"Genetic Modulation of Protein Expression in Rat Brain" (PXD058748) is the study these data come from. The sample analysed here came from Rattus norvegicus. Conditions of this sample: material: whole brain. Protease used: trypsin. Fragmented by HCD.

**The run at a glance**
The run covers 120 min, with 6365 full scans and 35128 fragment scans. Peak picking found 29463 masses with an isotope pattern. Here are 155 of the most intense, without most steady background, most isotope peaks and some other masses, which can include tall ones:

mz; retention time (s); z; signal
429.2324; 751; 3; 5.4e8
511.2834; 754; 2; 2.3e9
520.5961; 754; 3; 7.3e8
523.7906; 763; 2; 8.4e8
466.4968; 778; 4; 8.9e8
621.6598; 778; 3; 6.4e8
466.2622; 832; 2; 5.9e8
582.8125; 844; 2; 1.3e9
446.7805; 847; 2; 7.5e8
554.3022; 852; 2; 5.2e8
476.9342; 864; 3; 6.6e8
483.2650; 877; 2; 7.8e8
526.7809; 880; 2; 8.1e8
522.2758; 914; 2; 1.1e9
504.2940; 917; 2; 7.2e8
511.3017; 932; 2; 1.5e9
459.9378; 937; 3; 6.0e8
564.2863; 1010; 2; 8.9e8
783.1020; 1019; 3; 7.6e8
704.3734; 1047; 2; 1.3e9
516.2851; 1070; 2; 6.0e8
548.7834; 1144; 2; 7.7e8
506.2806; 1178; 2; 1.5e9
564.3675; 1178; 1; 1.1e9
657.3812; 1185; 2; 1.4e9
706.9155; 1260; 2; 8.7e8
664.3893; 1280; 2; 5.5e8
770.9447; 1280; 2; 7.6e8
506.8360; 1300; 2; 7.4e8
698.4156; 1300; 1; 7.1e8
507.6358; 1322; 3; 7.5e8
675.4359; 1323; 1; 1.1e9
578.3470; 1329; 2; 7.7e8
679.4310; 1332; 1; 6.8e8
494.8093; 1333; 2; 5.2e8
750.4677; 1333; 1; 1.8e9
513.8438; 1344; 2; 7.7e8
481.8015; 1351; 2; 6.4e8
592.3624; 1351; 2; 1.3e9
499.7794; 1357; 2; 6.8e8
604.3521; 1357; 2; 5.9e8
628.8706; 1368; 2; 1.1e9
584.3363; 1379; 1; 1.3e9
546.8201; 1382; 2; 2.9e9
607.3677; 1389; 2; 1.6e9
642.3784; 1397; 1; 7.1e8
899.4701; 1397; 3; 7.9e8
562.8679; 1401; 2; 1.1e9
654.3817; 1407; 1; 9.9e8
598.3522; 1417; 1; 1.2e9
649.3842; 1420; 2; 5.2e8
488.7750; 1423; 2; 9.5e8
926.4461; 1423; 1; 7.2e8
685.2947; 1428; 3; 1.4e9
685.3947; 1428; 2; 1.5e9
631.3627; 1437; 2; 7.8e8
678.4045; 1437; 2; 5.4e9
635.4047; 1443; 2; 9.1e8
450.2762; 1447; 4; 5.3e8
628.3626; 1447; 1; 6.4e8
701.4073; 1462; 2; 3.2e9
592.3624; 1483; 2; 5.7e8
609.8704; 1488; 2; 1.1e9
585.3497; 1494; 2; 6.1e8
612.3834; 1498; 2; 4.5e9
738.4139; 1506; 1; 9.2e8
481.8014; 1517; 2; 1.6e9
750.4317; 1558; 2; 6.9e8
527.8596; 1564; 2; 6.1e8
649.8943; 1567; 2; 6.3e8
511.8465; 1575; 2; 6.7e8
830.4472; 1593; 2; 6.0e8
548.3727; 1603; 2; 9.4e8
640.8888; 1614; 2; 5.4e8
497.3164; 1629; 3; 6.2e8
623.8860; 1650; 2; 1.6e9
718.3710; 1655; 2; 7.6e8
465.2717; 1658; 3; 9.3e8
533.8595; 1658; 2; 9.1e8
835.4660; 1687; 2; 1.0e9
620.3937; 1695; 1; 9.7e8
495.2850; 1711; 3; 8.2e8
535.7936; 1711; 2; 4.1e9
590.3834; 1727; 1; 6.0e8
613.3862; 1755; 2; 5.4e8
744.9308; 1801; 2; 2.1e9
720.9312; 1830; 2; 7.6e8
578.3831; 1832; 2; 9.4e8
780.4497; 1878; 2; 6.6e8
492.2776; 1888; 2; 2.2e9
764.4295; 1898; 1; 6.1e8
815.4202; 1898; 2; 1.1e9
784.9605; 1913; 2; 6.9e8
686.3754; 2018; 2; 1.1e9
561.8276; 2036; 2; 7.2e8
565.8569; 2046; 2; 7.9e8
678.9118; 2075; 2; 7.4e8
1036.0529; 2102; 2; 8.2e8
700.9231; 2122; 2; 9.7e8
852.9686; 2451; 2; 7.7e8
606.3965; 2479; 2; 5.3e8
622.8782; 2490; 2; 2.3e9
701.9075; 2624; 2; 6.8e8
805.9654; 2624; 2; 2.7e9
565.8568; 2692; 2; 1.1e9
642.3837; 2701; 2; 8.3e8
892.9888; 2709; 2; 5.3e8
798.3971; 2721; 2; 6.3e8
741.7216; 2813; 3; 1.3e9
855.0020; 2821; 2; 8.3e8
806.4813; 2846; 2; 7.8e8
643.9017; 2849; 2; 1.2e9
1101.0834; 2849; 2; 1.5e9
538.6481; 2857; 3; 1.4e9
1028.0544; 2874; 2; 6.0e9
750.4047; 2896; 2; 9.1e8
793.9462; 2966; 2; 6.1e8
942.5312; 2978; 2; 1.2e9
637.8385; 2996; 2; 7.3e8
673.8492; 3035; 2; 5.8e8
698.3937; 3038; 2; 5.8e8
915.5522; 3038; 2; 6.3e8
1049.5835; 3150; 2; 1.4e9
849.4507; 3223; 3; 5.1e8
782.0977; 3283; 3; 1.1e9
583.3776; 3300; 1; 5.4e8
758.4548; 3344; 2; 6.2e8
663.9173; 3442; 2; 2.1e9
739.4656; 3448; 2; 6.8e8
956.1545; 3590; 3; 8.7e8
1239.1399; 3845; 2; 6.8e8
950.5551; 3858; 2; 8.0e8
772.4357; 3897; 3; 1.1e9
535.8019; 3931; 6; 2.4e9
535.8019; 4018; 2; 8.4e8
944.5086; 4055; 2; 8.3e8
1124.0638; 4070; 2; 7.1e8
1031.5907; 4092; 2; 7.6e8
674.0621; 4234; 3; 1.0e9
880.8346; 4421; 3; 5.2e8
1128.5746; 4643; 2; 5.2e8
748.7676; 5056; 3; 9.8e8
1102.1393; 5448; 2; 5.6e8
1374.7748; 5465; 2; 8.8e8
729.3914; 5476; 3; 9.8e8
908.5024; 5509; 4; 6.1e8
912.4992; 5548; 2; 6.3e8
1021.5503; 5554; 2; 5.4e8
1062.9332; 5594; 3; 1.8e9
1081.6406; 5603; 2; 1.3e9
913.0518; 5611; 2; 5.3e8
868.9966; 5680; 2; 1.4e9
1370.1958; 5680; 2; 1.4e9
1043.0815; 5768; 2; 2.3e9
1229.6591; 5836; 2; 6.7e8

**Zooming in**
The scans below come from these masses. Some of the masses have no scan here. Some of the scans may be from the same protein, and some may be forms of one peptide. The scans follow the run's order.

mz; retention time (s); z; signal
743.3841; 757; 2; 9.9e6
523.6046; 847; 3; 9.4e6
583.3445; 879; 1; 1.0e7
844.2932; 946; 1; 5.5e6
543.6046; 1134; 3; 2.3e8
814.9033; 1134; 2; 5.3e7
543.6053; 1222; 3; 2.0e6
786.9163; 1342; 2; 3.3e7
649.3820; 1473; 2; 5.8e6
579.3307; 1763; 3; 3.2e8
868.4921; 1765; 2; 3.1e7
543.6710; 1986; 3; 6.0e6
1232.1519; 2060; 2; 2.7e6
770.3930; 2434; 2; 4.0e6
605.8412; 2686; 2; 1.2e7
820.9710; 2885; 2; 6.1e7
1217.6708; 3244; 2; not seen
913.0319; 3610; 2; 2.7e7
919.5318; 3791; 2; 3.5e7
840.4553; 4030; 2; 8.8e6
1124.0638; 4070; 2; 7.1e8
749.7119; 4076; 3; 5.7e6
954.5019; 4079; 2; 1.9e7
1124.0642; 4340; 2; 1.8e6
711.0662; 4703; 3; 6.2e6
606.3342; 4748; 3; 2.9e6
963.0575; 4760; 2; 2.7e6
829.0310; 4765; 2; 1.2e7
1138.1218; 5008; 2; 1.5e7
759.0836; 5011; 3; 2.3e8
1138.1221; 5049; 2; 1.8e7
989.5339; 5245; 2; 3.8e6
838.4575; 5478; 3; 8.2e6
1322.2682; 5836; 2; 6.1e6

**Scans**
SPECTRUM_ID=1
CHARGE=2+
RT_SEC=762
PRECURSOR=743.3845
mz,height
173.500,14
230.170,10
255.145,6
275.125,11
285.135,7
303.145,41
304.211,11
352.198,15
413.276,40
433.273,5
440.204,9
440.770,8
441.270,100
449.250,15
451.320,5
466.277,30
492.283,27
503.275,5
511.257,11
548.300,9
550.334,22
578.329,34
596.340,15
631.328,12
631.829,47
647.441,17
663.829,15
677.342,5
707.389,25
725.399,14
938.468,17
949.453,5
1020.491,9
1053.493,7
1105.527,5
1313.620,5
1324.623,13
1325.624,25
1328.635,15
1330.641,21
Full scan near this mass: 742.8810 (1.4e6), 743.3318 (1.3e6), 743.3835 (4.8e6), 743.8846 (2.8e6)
Annotation:
466.277	y4
938.468	y9
449.250	y4-NH3
352.198	y3-NH3
548.300	b2
1020.491	b7
1053.493	y10
255.145	y2-NH3
677.342	b3
433.273	b1
949.453	b6
Likeliest peptide: [TMTpro]-QDEQGSAPPPR (very strong)

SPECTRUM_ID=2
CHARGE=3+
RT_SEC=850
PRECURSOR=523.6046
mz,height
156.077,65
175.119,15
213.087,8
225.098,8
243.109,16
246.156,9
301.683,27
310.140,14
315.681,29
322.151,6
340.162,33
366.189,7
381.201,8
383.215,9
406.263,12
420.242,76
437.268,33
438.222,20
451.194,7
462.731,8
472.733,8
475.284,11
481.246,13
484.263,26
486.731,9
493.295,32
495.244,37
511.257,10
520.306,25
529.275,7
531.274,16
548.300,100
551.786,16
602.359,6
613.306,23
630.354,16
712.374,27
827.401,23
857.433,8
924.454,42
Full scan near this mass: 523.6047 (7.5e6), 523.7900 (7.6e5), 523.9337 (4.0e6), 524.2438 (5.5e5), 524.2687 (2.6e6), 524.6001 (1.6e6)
Annotation:
548.300	b2
420.242	b1
924.454	y8
712.374	y6
484.263	y4
520.306	a2
613.306	y5
827.401	y7
531.274	b2-NH3
175.119	y1
310.140	int(PPD)
511.257	y9^2
246.156	y2
383.215	y3
857.433	b5
213.087	int(PD)
462.731	y8^2
366.189	y3-NH3
Likeliest peptide: [TMTpro]-DQPPDVETHAR (very strong)

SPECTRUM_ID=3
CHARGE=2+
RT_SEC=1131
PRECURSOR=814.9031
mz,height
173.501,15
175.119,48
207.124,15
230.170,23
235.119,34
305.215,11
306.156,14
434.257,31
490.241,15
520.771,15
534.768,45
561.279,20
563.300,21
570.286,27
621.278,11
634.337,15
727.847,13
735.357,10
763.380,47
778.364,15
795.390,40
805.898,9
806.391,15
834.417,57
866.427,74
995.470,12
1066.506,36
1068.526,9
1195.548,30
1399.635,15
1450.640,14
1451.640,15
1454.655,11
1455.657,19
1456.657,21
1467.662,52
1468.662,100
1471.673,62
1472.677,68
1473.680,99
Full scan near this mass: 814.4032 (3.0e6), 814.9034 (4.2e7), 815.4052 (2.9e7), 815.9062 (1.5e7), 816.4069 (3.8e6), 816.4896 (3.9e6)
Annotation:
866.427	y7
834.417	b5
175.119	y1
763.380	b4
534.768	b7^2
795.390	y6
1066.506	y9
235.119	int(PH)
434.257	b1
1195.548	y10
570.286	b8^2
563.300	b2
561.279	y4
490.241	y3
634.337	b3
806.391	p-NH3^2
207.124	int(PH-CO)
778.364	y6-NH3
306.156	int(APH)
727.847	b10^2
995.470	y8
305.215	whole tag
621.278	int(PHAWE)
1068.526	b7
805.898	p-H2O^2
Likeliest peptide: [TMTpro]-EEAEAPHAWER (very strong)

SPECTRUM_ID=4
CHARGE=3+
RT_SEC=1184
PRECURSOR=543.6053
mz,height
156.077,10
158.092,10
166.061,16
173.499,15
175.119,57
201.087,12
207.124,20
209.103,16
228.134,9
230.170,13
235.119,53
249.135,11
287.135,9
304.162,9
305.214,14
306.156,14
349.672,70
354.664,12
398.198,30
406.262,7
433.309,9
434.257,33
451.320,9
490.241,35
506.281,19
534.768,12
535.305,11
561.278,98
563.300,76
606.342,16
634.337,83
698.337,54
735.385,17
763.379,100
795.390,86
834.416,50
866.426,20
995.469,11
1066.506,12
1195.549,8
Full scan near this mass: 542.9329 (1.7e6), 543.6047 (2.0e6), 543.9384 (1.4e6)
Same neutral mass as scan 3, in a different charge state. Shared peaks include scan 3's y1, y3, y4, y6, y7, y8, y9 and y10.
Annotation:
763.379	b4
561.278	y4
795.390	y6
634.337	b3
563.300	b2
349.672	y5^2
175.119	y1
698.337	y5
235.119	int(PH)
834.416	b5
490.241	y3
434.257	b1
398.198	y6^2
866.426	y7
207.124	int(PH-CO)
735.385	a4
209.103	int(HA)
606.342	a3
306.156	int(APH)
305.214	whole tag
534.768	b7^2
201.087	int(EA)
1066.506	y9
995.469	y8
535.305	a2
158.092	y1-NH3
304.162	y2
287.135	y2-NH3
1195.549	y10
406.262	a1
Likeliest peptide: [TMTpro]-EEAEAPHAWER (very strong)

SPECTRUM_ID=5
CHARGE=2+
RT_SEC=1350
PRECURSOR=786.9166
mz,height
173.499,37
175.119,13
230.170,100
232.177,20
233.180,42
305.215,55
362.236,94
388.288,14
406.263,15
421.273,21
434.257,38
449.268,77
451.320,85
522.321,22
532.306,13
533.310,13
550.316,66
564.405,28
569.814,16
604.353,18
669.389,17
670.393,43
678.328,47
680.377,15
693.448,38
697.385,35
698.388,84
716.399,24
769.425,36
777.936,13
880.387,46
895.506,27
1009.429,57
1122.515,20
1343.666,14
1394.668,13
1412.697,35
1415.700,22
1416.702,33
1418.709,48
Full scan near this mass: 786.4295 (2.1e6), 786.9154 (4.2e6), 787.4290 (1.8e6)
Annotation:
451.320	y1
1009.429	b6
305.215	whole tag
678.328	b3
880.387	b5
434.257	b1
693.448	y3
564.405	y2
895.506	y5
1122.515	b7
406.263	a1
Likeliest peptide: [TMTpro]-EEDSDEIK[TMTpro] (very strong)

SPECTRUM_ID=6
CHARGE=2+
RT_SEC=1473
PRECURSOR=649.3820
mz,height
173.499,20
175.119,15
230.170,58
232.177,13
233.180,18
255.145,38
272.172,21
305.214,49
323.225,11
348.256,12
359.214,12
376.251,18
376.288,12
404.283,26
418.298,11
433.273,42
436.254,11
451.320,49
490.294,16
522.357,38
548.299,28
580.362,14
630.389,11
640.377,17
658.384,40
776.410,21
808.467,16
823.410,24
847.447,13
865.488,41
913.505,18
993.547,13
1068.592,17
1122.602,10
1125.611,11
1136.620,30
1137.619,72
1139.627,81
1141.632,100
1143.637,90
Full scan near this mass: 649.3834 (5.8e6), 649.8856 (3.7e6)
Annotation:
305.214	whole tag
433.273	b1
865.488	y9
658.384	b4
255.145	y2-NH3
272.172	y2
913.505	b7
640.377	y6
808.467	y8
490.294	b2
175.119	y1
630.389	a4
Likeliest peptide: [TMTpro]-QGPAPTGLPR (strong)

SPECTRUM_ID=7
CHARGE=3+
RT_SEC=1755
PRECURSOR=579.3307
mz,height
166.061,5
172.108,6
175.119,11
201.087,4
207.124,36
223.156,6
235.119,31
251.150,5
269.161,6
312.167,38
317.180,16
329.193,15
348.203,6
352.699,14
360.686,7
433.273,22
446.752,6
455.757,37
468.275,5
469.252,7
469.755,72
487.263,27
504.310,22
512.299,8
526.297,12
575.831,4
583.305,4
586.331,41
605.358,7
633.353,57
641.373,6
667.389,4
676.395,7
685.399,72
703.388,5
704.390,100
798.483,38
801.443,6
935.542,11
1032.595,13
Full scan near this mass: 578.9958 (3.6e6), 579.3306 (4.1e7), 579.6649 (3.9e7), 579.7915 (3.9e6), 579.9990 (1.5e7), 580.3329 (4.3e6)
Annotation:
704.390	b4
633.353	b3
504.310	b2
433.273	b1
1032.595	y9
175.119	y1
605.358	a3
676.395	a4
Likeliest peptide: [TMTpro]-QAEAVTSPRFIGR (strong)

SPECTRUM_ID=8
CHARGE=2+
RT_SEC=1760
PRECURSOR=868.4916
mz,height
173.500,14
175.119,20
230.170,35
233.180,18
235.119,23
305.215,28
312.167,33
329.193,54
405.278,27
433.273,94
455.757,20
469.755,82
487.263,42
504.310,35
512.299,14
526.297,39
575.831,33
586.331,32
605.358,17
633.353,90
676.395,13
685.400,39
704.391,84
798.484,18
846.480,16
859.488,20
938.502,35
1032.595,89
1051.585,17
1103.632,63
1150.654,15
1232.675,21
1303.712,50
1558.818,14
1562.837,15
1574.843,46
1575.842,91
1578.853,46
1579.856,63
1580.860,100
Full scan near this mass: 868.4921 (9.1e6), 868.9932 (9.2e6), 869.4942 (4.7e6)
The same neutral mass as scan 7, at another charge and at about the same time. Shared peaks include scan 7's b1, b2, b3, b4, y1 and y9.
Annotation:
433.273	b1
633.353	b3
1032.595	y9
704.391	b4
1103.632	y10
1303.712	y12
504.310	b2
305.215	whole tag
405.278	a1
1232.675	y11
175.119	y1
859.488	p-H2O^2
605.358	a3
676.395	a4
Likeliest peptide: [TMTpro]-QAEAVTSPRFIGR (strong)

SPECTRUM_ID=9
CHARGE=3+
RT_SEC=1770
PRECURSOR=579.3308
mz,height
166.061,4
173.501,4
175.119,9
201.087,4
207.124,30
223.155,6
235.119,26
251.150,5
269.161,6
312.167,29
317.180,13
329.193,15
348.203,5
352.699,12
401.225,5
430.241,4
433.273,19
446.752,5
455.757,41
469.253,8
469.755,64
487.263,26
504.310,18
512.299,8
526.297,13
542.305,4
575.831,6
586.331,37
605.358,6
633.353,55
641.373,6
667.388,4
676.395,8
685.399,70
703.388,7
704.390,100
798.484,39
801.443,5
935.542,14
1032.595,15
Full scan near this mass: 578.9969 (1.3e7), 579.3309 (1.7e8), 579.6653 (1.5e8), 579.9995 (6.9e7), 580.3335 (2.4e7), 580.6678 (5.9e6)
Same precursor as scan 7 and at about the same time. The peaks in common include that scan's b1, b2, b3, b4, y1 and y9.
Annotation:
704.390	b4
633.353	b3
433.273	b1
504.310	b2
1032.595	y9
175.119	y1
676.395	a4
605.358	a3
Likeliest peptide: [TMTpro]-QAEAVTSPRFIGR (strong)

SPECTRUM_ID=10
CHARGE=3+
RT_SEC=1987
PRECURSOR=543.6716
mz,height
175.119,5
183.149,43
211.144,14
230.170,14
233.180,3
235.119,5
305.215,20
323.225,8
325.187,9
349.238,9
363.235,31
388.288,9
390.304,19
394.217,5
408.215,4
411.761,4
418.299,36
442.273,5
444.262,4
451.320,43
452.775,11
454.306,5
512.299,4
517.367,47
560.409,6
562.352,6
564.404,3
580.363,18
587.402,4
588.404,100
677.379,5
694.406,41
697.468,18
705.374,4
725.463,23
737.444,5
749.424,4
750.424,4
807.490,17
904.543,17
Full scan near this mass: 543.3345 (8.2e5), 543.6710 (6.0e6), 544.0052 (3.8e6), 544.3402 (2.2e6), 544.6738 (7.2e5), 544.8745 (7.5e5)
Annotation:
588.404	b3
517.367	b2
451.320	y1
183.149	int(PL-CO)
694.406	y3
418.299	b1
363.235	b4^2
725.463	b4
305.215	whole tag
390.304	a1
697.468	a4
580.363	y2
807.490	y4
904.543	y5
211.144	int(PL)
452.775	y5^2
325.187	int(PLN)
562.352	y2-H2O
560.409	a3
235.119	int(HP)
677.379	y3-NH3
411.761	b5^2
512.299	y6-H2O^2
444.262	y5-NH3^2
Likeliest peptide: [TMTpro]-IVAHPLNEK[TMTpro] (very strong)

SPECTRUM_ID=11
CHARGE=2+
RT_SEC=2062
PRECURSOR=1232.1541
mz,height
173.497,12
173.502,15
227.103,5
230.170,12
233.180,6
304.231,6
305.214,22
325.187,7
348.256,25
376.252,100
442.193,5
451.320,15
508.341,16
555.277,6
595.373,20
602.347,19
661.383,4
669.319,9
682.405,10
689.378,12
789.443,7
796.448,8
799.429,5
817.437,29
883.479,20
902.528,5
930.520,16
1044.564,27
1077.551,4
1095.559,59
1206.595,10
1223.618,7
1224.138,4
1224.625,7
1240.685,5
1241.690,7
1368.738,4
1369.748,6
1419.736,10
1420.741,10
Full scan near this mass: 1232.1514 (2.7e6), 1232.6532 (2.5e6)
Annotation:
376.252	b1
1095.559	y8
817.437	b5
1044.564	b7
348.256	a1
305.214	whole tag
883.479	y6
595.373	y3
602.347	b3
508.341	y2
930.520	b6
451.320	y1
689.378	b4
1420.741	y11 M+1
682.405	y4
1206.595	y9-NH3
1419.736	y11
669.319	int(PESQIN)
796.448	y5
1224.625	y9 M+1
789.443	a5
1223.618	y9
325.187	int(INP)
1241.690	b9 M+1
555.277	int(PESQI)
1369.748	b10 M+1
227.103	int(PE)
902.528	a6
442.193	int(PESQ)
1240.685	b9
799.429	b5-H2O
1077.551	y8-H2O
661.383	a4
1368.738	b10
Likeliest peptide: [TMTpro]-APESQINPVQPDSNSSGK[TMTpro] (very strong)

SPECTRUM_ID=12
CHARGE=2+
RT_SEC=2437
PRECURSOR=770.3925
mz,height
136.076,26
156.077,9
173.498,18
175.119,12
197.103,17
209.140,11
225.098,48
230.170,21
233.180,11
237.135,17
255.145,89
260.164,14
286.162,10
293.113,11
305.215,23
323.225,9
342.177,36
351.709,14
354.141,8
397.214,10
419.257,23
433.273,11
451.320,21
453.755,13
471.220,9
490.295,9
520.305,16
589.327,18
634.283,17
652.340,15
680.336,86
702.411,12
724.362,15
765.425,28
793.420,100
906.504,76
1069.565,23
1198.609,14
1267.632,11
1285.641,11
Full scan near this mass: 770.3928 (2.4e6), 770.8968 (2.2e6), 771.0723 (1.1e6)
Annotation:
793.420	b4
255.145	y2
680.336	b3
906.504	b5
225.098	int(SH)
342.177	y3
765.425	a4
136.076	immonium Y
419.257	b1
305.215	whole tag
1069.565	b6
634.283	y5
197.103	int(SH-CO)
237.135	y2-H2O
520.305	b2
652.340	a3
1198.609	b7
1285.641	b8
1267.632	b8-H2O
293.113	int(YE)
471.220	y4
354.141	int(ESH)
Likeliest peptide: [TMTpro]-NTC[Carbamidomethyl]IIYESHV (very strong)

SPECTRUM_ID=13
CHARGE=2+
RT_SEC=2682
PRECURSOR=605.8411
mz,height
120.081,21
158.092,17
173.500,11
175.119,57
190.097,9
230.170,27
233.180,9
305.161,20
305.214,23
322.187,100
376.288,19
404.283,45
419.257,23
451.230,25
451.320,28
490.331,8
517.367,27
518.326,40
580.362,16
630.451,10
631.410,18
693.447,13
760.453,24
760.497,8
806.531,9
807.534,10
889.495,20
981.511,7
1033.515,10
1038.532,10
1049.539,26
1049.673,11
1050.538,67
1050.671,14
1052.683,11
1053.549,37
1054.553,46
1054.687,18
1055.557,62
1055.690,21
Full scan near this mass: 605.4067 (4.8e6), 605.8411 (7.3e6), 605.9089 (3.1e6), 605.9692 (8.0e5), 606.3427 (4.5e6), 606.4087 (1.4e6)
Annotation:
322.187	y2
175.119	y1
518.326	b2
451.230	y3
760.453	b4
419.257	b1
305.214	whole tag
120.081	immonium F
305.161	y2-NH3
889.495	b5
631.410	b3
158.092	y1-NH3
490.331	a2
Likeliest peptide: [TMTpro]-NVIEEFR (very strong)

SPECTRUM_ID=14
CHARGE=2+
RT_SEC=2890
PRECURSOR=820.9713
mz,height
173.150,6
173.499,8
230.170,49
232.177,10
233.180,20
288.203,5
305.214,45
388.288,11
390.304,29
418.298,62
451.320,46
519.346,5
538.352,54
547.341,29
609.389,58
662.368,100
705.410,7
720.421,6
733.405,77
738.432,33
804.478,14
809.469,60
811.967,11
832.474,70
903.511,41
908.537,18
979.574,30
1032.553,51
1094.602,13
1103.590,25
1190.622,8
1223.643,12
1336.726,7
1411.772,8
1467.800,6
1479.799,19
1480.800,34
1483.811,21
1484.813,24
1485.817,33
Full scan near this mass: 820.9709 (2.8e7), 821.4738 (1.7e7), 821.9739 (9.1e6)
Annotation:
662.368	b3
733.405	b4
832.474	b5
418.298	b1
809.469	y5
609.389	y3
538.352	y2
1032.553	b7
451.320	y1
305.214	whole tag
903.511	b6
738.432	y4
979.574	y7
390.304	a1
547.341	b2
1103.590	b8
908.537	y6
804.478	a5
1094.602	y8
1223.643	y9
811.967	p-H2O^2
1190.622	b9
705.410	a4
720.421	y4-H2O
519.346	a2
Likeliest peptide: [TMTpro]-LEDAVAEASK[TMTpro] (very strong)

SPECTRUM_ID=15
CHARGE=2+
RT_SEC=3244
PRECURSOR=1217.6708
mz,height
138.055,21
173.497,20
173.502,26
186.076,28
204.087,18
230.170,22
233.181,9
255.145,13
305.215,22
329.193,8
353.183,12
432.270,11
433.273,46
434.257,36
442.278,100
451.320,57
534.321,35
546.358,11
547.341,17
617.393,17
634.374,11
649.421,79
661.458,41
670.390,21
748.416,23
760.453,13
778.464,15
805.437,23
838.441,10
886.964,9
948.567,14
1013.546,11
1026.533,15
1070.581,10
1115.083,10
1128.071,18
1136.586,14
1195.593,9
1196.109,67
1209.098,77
Annotation:
649.421	y3
451.320	y1
434.257	b1
748.416	b4
805.437	b5
305.215	whole tag
547.341	b2
778.464	y4
948.567	y6
760.453	y4-H2O
634.374	b3
1070.581	b8
Likeliest peptide: [TMTpro]-EISNGPPALTSDAVEPTK[TMTpro] (very strong)

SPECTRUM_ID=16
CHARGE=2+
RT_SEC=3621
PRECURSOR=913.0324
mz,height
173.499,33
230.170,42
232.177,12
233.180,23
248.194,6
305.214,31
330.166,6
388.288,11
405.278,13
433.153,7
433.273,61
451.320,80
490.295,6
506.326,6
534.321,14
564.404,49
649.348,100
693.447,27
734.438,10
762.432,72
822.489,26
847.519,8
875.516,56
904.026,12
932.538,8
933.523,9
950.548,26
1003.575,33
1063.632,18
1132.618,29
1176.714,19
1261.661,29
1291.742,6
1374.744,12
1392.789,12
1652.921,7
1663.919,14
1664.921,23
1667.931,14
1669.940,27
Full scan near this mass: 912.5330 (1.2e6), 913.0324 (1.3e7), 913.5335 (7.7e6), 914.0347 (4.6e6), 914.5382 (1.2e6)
Annotation:
649.348	b3
451.320	y1
762.432	b4
433.273	b1
875.516	b5
564.404	y2
1003.575	b6
305.214	whole tag
1261.661	b8
1132.618	b7
693.447	y3
822.489	y4
950.548	y5
1176.714	y7
1063.632	y6
534.321	b2
405.278	a1
904.026	p-H2O^2
1374.744	b9
1392.789	y9
734.438	a4
933.523	y5-NH3
932.538	y5-H2O
847.519	a5
330.166	int(TDL)
1291.742	y8
506.326	a2
Likeliest peptide: [TMTpro]-QTDLLQEELK[TMTpro] (very strong)

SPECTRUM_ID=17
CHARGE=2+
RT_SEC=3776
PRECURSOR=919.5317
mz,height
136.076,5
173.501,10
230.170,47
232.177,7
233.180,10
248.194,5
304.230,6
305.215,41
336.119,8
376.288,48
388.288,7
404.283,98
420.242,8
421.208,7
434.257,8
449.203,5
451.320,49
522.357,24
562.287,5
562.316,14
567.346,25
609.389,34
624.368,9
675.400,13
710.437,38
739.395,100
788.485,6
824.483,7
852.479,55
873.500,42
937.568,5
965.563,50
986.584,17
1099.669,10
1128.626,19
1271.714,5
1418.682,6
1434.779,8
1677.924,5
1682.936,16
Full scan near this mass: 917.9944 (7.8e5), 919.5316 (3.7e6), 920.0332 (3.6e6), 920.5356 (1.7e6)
Annotation:
739.395	b4
404.283	b1
852.479	b5
965.563	b6
451.320	y1
376.288	a1
873.500	y5
305.215	whole tag
710.437	y4
609.389	y3
567.346	b2
522.357	y2
1128.626	b7
986.584	y6
1099.669	y7
624.368	b3
1434.779	y10
336.119	int(YGD)
824.483	a5
449.203	int(YGDI)
1271.714	y9
937.568	a6
136.076	immonium Y
Likeliest peptide: [TMTpro]-VYGDIIYTSAK[TMTpro] (very strong)

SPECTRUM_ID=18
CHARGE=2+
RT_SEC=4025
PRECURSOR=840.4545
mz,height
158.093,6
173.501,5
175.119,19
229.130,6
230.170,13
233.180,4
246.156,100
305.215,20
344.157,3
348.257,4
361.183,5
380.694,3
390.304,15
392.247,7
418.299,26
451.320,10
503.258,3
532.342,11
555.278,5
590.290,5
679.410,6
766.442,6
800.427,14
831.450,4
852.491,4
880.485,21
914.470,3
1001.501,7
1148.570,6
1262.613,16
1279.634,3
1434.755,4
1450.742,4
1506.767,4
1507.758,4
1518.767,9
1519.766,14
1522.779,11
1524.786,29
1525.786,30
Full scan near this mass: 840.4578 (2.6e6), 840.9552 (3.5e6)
Annotation:
246.156	y2
418.299	b1
880.485	b5
305.215	whole tag
175.119	y1
1262.613	y12
390.304	a1
800.427	y8
532.342	b2
1001.501	y10
679.410	b3
229.130	y2-NH3
158.093	y1-NH3
766.442	b4
1148.570	y11
361.183	y3
590.290	y6
555.278	int(PLSAAD)
1434.755	b11
852.491	a5
831.450	p-H2O^2
503.258	y5
344.157	y3-NH3
914.470	y9
Likeliest peptide: [TMTpro]-INFSNPLSAADAR (very strong)

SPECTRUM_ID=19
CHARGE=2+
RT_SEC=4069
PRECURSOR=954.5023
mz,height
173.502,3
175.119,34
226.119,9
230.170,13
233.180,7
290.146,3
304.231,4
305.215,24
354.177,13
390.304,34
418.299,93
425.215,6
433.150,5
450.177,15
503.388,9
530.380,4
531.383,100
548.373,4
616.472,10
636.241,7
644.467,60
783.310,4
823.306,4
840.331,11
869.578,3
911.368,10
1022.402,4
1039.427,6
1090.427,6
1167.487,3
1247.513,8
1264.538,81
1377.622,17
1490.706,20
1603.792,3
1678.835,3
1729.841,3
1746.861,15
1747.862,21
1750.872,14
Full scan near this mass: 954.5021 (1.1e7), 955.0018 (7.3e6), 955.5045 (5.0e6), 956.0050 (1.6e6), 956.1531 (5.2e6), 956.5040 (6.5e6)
Annotation:
531.383	b2
418.299	b1
1264.538	y11
644.467	b3
175.119	y1
390.304	a1
305.215	whole tag
1490.706	y13
1377.622	y12
450.177	y3
354.177	int(PQQ)
840.331	y7
911.368	y8
616.472	a3
503.388	a2
226.119	int(PQ)
1247.513	y11-NH3
636.241	y5
425.215	int(PQQA)
1039.427	y9
433.150	y3-NH3
823.306	y7-NH3
1022.402	y9-NH3
783.310	y6
869.578	b5
1167.487	y10
290.146	y2
Likeliest peptide: [TMTpro]-LLLPQQAGFGEC[Carbamidomethyl]DR (very strong)

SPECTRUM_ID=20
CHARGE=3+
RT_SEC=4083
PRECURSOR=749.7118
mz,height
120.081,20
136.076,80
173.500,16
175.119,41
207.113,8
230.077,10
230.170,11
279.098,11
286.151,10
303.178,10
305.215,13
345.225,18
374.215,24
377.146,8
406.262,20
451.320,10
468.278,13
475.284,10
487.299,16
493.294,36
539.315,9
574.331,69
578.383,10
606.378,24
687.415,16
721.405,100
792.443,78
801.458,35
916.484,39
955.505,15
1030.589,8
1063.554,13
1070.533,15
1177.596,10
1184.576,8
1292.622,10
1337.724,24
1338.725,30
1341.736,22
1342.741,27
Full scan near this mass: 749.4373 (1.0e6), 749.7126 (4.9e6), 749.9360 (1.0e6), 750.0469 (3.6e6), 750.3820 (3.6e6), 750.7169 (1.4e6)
Annotation:
721.405	b4
136.076	immonium Y
792.443	b5
574.331	y5
175.119	y1
916.484	y8
493.294	b2
801.458	y7
374.215	y3
606.378	b3
120.081	immonium F
406.262	b1
487.299	y4
687.415	y6
1070.533	b7
955.505	b6
305.215	whole tag
1063.554	y9
279.098	int(YD)
286.151	y2-NH3
1177.596	y10
230.077	int(DN)
303.178	y2
475.284	b2-H2O
578.383	a3
1292.622	y11
377.146	int(DNF)
1184.576	b8
Likeliest peptide: [TMTpro]-TSIDAYDNFDNISLAQR (very strong)

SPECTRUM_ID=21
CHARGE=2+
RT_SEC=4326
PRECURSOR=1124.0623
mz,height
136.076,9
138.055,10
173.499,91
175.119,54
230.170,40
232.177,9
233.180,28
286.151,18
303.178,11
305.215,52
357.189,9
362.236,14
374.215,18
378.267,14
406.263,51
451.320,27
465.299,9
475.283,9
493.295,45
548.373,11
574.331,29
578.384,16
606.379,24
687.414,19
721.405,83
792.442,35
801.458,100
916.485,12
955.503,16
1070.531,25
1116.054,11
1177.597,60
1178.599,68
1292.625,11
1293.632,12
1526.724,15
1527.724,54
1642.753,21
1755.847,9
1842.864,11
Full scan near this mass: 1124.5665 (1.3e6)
Same neutral mass as scan 20, at another charge, but 4 min later. Recurring here: scan 20's y2, y3, y5, y6, y7, y8, y10 and y11.
Annotation:
801.458	y7
721.405	b4
1178.599	y10 M+1
1177.597	y10
175.119	y1
305.215	whole tag
406.263	b1
493.295	b2
792.442	b5
574.331	y5
1070.531	b7
606.379	b3
687.414	y6
374.215	y3
286.151	y2-NH3
955.503	b6
578.384	a3
1526.724	y13
378.267	a1
916.485	y8
1293.632	y11 M+1
1292.625	y11
303.178	y2
465.299	a2
357.189	y3-NH3
136.076	immonium Y
475.283	b2-H2O
Likeliest peptide: [TMTpro]-TSIDAYDNFDNISLAQR (very strong)

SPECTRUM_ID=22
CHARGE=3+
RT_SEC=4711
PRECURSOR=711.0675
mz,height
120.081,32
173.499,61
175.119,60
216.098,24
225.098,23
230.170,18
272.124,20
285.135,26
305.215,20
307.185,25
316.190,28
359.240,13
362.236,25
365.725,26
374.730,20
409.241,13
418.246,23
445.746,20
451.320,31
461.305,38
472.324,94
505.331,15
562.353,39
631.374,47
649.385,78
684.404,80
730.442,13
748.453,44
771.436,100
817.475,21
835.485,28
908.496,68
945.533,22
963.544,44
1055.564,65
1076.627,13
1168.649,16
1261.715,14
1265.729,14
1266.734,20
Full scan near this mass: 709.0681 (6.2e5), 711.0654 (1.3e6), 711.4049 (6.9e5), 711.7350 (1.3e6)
Annotation:
771.436	y7
472.324	y4
684.404	y6
649.385	b4
908.496	y8
1055.564	y9
175.119	y1
631.374	b4-H2O
963.544	b7
748.453	b5
562.353	b3
461.305	b2
120.081	immonium F
835.485	b6
285.135	int(FH)
362.236	b1
216.098	int(SQ)
225.098	int(HS)
945.533	b7-H2O
817.475	b6-H2O
305.215	whole tag
445.746	y8-H2O^2
1168.649	y10
359.240	y3
730.442	b5-H2O
1076.627	b8
Likeliest peptide: [TMTpro]-GVTSVSQIFHSPDLAIR (very strong)

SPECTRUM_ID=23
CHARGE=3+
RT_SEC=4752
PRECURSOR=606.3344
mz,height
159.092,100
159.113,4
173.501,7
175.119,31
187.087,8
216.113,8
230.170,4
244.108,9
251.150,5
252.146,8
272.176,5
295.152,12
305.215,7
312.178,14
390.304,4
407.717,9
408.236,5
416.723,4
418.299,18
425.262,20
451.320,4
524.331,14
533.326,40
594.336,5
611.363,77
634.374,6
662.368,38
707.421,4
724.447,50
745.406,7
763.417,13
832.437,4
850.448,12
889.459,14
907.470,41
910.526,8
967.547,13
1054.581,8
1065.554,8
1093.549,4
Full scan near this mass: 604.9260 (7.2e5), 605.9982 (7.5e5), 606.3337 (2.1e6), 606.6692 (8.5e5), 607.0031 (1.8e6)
Annotation:
159.092	immonium W
611.363	y5
724.447	y6
907.470	b6
533.326	b2
662.368	b3
175.119	y1
425.262	y3
418.299	b1
524.331	y4
889.459	b6-H2O
312.178	y2
967.547	y8
763.417	b4
850.448	b5
295.152	y2-NH3
244.108	int(GW)
910.526	y7
216.113	int(GW-CO)
1065.554	a7
1054.581	y9
745.406	b4-H2O
305.215	whole tag
634.374	a3
594.336	y5-NH3
408.236	y3-NH3
251.150	int(LH)
1093.549	b7
390.304	a1
832.437	b5-H2O
707.421	y6-NH3
Likeliest peptide: [TMTpro]-LDETSGWLSVLHR (very strong)

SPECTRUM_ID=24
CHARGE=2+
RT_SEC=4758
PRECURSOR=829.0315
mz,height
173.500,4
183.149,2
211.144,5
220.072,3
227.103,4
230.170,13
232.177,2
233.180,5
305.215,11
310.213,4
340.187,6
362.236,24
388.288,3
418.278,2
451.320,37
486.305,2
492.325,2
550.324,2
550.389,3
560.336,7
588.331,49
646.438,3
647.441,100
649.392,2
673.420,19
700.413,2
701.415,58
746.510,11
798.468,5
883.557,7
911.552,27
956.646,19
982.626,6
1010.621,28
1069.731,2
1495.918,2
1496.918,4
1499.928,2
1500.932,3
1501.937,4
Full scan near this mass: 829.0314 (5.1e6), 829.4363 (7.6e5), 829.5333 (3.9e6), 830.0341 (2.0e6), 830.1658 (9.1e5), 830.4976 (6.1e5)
Annotation:
647.441	y3
701.415	b4
588.331	b3
451.320	y1
1010.621	b7
911.552	b6
362.236	b1
673.420	a4
956.646	y6
305.215	whole tag
746.510	y4
883.557	a6
560.336	a3
982.626	a7
340.187	int(PEL)
211.144	int(LP)
798.468	b5
310.213	int(PLV)
227.103	int(PE)
550.389	y2
183.149	int(LP-CO)
550.324	int(PELPL)
649.392	int(PELPLV)
1069.731	y7
Likeliest peptide: [TMTpro]-GPELPLVPVK[TMTpro] (very strong)

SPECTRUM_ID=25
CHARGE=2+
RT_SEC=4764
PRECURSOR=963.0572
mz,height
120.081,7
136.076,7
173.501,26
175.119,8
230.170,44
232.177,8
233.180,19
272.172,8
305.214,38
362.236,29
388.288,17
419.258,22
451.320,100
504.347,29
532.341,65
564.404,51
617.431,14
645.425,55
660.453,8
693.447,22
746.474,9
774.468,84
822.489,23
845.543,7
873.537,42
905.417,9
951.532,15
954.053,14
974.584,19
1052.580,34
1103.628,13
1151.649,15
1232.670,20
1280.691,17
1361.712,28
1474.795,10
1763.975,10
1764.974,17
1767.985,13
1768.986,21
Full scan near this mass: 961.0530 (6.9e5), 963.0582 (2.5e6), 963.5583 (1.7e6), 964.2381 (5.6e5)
Annotation:
451.320	y1
774.468	b5
532.341	b3
645.425	b4
564.404	y2
873.537	b6
305.214	whole tag
1052.580	y6
362.236	b1
504.347	a3
1361.712	b10
822.489	y4
419.258	b2
693.447	y3
1232.670	b9
974.584	b7
1280.691	y8
1151.649	y7
951.532	y5
617.431	a4
954.053	p-H2O^2
1103.628	b8
1474.795	b11
746.474	a5
845.543	a6
Likeliest peptide: [TMTpro]-GGLIEVTEEELK[TMTpro] (very strong)

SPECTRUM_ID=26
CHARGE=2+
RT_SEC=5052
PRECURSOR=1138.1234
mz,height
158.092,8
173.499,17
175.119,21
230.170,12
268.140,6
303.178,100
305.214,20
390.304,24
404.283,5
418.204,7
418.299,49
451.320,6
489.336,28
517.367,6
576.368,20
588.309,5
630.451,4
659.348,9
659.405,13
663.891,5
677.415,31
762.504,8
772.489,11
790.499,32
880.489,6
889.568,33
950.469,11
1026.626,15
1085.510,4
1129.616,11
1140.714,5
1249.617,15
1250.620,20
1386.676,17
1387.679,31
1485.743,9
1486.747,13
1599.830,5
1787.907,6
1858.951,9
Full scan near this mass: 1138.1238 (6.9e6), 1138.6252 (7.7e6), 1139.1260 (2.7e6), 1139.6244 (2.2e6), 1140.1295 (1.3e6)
Annotation:
303.178	y3
418.299	b1
889.568	b6
790.499	b5
677.415	b4
489.336	b2
390.304	a1
175.119	y1
305.214	whole tag
576.368	b3
1250.620	y12 M+1
1386.676	y13
1249.617	y12
1026.626	b7
1486.747	y14 M+1
659.405	b4-H2O
772.489	b5-H2O
1129.616	p-NH3^2
950.469	y9
1485.743	y14
659.348	y7
762.504	a5
158.092	y1-NH3
418.204	y4
588.309	y6
Likeliest peptide: [TMTpro]-LASTLVHLGEYQAAVDGAR (very strong)

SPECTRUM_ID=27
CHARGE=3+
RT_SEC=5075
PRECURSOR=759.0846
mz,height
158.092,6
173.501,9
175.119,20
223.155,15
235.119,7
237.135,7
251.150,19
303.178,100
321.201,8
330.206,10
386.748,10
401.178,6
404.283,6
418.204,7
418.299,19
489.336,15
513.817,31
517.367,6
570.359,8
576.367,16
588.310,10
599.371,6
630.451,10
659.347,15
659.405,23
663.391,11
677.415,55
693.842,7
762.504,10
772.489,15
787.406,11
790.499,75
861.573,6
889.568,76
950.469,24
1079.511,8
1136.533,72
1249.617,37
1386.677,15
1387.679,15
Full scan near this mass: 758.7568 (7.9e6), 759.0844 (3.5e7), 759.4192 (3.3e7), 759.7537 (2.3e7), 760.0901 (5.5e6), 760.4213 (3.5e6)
Same neutral mass as scan 26, in a different charge state and at about the same time. Recurring here: that scan's y1, y3, y4, y6, y7, y9, y12 and y13.
Annotation:
303.178	y3
889.568	b6
790.499	b5
1136.533	y11
677.415	b4
1249.617	y12
513.817	b7^2
950.469	y9
659.405	b4-H2O
175.119	y1
251.150	int(HL)
418.299	b1
576.367	b3
223.155	int(HL-CO)
772.489	b5-H2O
489.336	b2
1387.679	y13 M+1
659.347	y7
1386.677	y13
787.406	y8
663.391	b10^2
588.310	y6
762.504	a5
570.359	b8^2
1079.511	y10
693.842	y13^2
237.135	int(VH)
418.204	y4
861.573	a6
158.092	y1-NH3
401.178	y4-NH3
Likeliest peptide: [TMTpro]-LASTLVHLGEYQAAVDGAR (very strong)

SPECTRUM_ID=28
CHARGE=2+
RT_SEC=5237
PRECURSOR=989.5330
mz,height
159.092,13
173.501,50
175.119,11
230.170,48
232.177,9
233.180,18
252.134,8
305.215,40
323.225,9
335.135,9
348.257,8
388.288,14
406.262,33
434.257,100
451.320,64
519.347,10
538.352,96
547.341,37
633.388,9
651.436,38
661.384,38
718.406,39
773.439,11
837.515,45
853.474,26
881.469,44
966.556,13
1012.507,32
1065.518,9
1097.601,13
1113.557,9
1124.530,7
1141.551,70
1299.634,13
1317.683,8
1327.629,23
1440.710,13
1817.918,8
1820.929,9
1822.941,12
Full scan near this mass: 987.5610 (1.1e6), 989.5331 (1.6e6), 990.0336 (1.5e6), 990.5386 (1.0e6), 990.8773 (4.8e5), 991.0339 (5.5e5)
Annotation:
434.257	b1
538.352	y2
1141.551	b7
451.320	y1
837.515	y4
881.469	b5
305.215	whole tag
718.406	b4
661.384	b3
651.436	y3
547.341	b2
406.262	a1
1012.507	b6
853.474	a5
1327.629	b8
159.092	immonium W
1440.710	b9
966.556	y5
1299.634	a8
1097.601	y6
519.347	a2
633.388	a3
335.135	int(NGY)
1113.557	a7
1317.683	y8
1124.530	b7-NH3
Likeliest peptide: [TMTpro]-ELNGYMEWISK[TMTpro] (very strong)

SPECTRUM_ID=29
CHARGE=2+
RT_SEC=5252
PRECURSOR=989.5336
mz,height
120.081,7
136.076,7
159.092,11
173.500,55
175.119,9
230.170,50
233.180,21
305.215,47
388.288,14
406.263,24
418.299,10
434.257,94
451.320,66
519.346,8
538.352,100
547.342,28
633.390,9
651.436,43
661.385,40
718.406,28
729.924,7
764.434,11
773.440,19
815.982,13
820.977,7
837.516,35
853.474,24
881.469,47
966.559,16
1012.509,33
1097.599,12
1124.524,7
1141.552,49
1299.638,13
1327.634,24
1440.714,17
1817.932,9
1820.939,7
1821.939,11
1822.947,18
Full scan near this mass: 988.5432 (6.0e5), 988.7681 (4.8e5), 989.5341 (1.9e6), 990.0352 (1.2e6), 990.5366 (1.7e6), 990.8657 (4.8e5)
Same precursor as scan 28 and at about the same time. Recurring here: scan 28's b8, b9, y1, y2, y3, y4, y5 and y6.
Annotation:
538.352	y2
434.257	b1
451.320	y1
1141.552	b7
881.469	b5
305.215	whole tag
651.436	y3
661.385	b3
837.516	y4
1012.509	b6
547.342	b2
718.406	b4
406.263	a1
1327.634	b8
853.474	a5
1440.714	b9
966.559	y5
1299.638	a8
1097.599	y6
159.092	immonium W
633.390	a3
519.346	a2
136.076	immonium Y
1124.524	b7-NH3
Likeliest peptide: [TMTpro]-ELNGYMEWISK[TMTpro] (very strong)

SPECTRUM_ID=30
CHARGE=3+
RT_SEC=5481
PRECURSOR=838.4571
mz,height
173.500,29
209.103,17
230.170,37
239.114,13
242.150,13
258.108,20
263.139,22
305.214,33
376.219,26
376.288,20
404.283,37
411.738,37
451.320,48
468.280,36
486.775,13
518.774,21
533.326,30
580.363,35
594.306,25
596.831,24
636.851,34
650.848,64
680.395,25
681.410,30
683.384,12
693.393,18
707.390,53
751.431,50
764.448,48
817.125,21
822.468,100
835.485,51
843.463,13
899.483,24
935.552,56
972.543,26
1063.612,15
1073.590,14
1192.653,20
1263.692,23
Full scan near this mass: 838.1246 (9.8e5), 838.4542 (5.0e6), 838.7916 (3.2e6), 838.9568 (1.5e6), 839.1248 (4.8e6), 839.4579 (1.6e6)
Annotation:
822.468	b5
935.552	b6
835.485	y5-CH4SO
751.431	b4
451.320	y1
764.448	y4-CH4SO
404.283	b1
580.363	y2
305.214	whole tag
681.410	y3
533.326	b2
972.543	y6-CH4SO
680.395	b3
899.483	y5
1263.692	b9
518.774	y6^2
817.125	p-CH4SO^3
258.108	int(QE)
1192.653	b8
376.288	a1
209.103	int(HA)
1063.612	b7
1073.590	y7-CH4SO
486.775	y6-CH4SO^2
239.114	int(TH)
843.463	b13^2
242.150	int(LQ)
Likeliest peptide: [TMTpro]-VEFAALQEALTHAM[Oxidation]TEK[TMTpro] (very strong)

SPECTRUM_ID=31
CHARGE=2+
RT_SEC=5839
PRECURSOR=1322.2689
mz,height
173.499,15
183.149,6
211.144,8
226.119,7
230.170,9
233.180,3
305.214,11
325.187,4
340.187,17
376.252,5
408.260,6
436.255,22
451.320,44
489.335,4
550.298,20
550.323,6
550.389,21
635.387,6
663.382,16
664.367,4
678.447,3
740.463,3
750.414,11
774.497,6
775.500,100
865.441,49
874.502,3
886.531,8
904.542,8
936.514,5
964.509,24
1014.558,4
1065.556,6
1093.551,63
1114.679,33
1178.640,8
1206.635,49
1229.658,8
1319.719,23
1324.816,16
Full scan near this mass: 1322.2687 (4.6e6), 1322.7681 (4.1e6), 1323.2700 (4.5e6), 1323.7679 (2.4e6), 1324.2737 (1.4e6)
Annotation:
775.500	y4
1093.551	b7
865.441	b5
1206.635	b8
451.320	y1
1114.679	y7
964.509	b6
1319.719	b9
436.255	b1
550.389	y2
550.298	b2
340.187	int(PLE)
663.382	b3
1324.816	y9
305.214	whole tag
750.414	b4
211.144	int(IP)
1178.640	a8
886.531	y5-H2O
904.542	y5
226.119	int(PQ)
1065.556	a7
550.323	int(PLPLE)
183.149	int(IP-CO)
635.387	a3
408.260	a1
936.514	a6
325.187	int(PQV)
664.367	int(PLEPQV)
678.447	y3
Likeliest peptide: [TMTpro]-MNLSDVELIPLPLEPQVK[TMTpro] (very strong)

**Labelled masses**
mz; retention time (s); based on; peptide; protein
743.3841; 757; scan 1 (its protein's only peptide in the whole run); [TMTpro]-QDEQGSAPPPR; Tnks1bp1 (rests on one peptide)
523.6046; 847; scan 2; [TMTpro]-DQPPDVETHAR; Ahnak2
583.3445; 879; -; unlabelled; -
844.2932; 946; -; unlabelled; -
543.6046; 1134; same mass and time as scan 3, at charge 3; [TMTpro]-EEAEAPHAWER; Map1a
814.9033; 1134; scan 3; [TMTpro]-EEAEAPHAWER; Map1a
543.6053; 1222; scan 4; [TMTpro]-EEAEAPHAWER; Map1a
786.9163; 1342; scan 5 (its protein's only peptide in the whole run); [TMTpro]-EEDSDEIK[TMTpro]; Chordc1 (rests on one peptide)
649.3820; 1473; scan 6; [TMTpro]-QGPAPTGLPR; Cdc42bpb
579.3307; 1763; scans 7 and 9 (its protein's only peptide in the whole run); [TMTpro]-QAEAVTSPRFIGR; Th (rests on one peptide)
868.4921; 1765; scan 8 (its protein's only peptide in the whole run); [TMTpro]-QAEAVTSPRFIGR; Th (rests on one peptide)
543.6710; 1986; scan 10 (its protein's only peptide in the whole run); [TMTpro]-IVAHPLNEK[TMTpro]; Dmxl1 (rests on one peptide)
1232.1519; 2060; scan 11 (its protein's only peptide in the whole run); [TMTpro]-APESQINPVQPDSNSSGK[TMTpro]; Lrp11 (rests on one peptide)
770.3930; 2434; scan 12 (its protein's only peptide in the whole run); [TMTpro]-NTC[Carbamidomethyl]IIYESHV; Mfap3l (rests on one peptide)
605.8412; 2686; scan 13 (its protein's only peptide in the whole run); [TMTpro]-NVIEEFR; Smyd2 (rests on one peptide)
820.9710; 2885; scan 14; [TMTpro]-LEDAVAEASK[TMTpro]; Cdc42bpb
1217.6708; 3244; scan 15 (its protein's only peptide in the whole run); [TMTpro]-EISNGPPALTSDAVEPTK[TMTpro]; Tyrosine-protein kinase (Q2PYT3) (rests on one peptide)
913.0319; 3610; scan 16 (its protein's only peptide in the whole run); [TMTpro]-QTDLLQEELK[TMTpro]; Lhfpl4 (rests on one peptide)
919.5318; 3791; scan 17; [TMTpro]-VYGDIIYTSAK[TMTpro]; Aldh5a1
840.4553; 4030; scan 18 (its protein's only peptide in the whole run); [TMTpro]-INFSNPLSAADAR; Rcan1 (rests on one peptide)
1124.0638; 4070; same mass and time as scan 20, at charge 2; [TMTpro]-TSIDAYDNFDNISLAQR; Cltc
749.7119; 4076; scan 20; [TMTpro]-TSIDAYDNFDNISLAQR; Cltc
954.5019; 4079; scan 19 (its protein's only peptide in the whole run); [TMTpro]-LLLPQQAGFGEC[Carbamidomethyl]DR; Endod1 (rests on one peptide)
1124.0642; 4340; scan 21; [TMTpro]-TSIDAYDNFDNISLAQR; Cltc
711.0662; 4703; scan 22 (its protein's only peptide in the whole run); [TMTpro]-GVTSVSQIFHSPDLAIR; Serping1 (rests on one peptide)
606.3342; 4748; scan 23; [TMTpro]-LDETSGWLSVLHR; Pcdh7
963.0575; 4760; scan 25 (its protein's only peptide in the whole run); [TMTpro]-GGLIEVTEEELK[TMTpro]; Cyb5r4 (rests on one peptide)
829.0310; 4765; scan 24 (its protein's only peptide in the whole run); [TMTpro]-GPELPLVPVK[TMTpro]; Snrnp40 (rests on one peptide)
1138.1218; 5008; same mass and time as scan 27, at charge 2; [TMTpro]-LASTLVHLGEYQAAVDGAR; Cltc
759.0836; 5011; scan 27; [TMTpro]-LASTLVHLGEYQAAVDGAR; Cltc
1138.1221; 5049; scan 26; [TMTpro]-LASTLVHLGEYQAAVDGAR; Cltc
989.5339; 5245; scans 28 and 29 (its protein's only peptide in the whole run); [TMTpro]-ELNGYMEWISK[TMTpro]; Cacna1a (rests on one peptide)
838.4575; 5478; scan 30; [TMTpro]-VEFAALQEALTHAM[Oxidation]TEK[TMTpro]; Numa1
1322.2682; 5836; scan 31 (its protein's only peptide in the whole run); [TMTpro]-MNLSDVELIPLPLEPQVK[TMTpro]; Pik3c3 (rests on one peptide)

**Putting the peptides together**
- Scans 6 and 14: 2 peptides of Serine/threonine-protein kinase MRCK beta (Cdc42bpb, Q7TT49). These scans cover residues 633-642 and 1622-1631 of its 1713 residues.
- Scans 20, 21, 26 and 27: 2 peptides of Clathrin heavy chain 1 (Cltc, P11442). These scans cover residues 1227-1245 and 1482-1498 of its 1675 residues.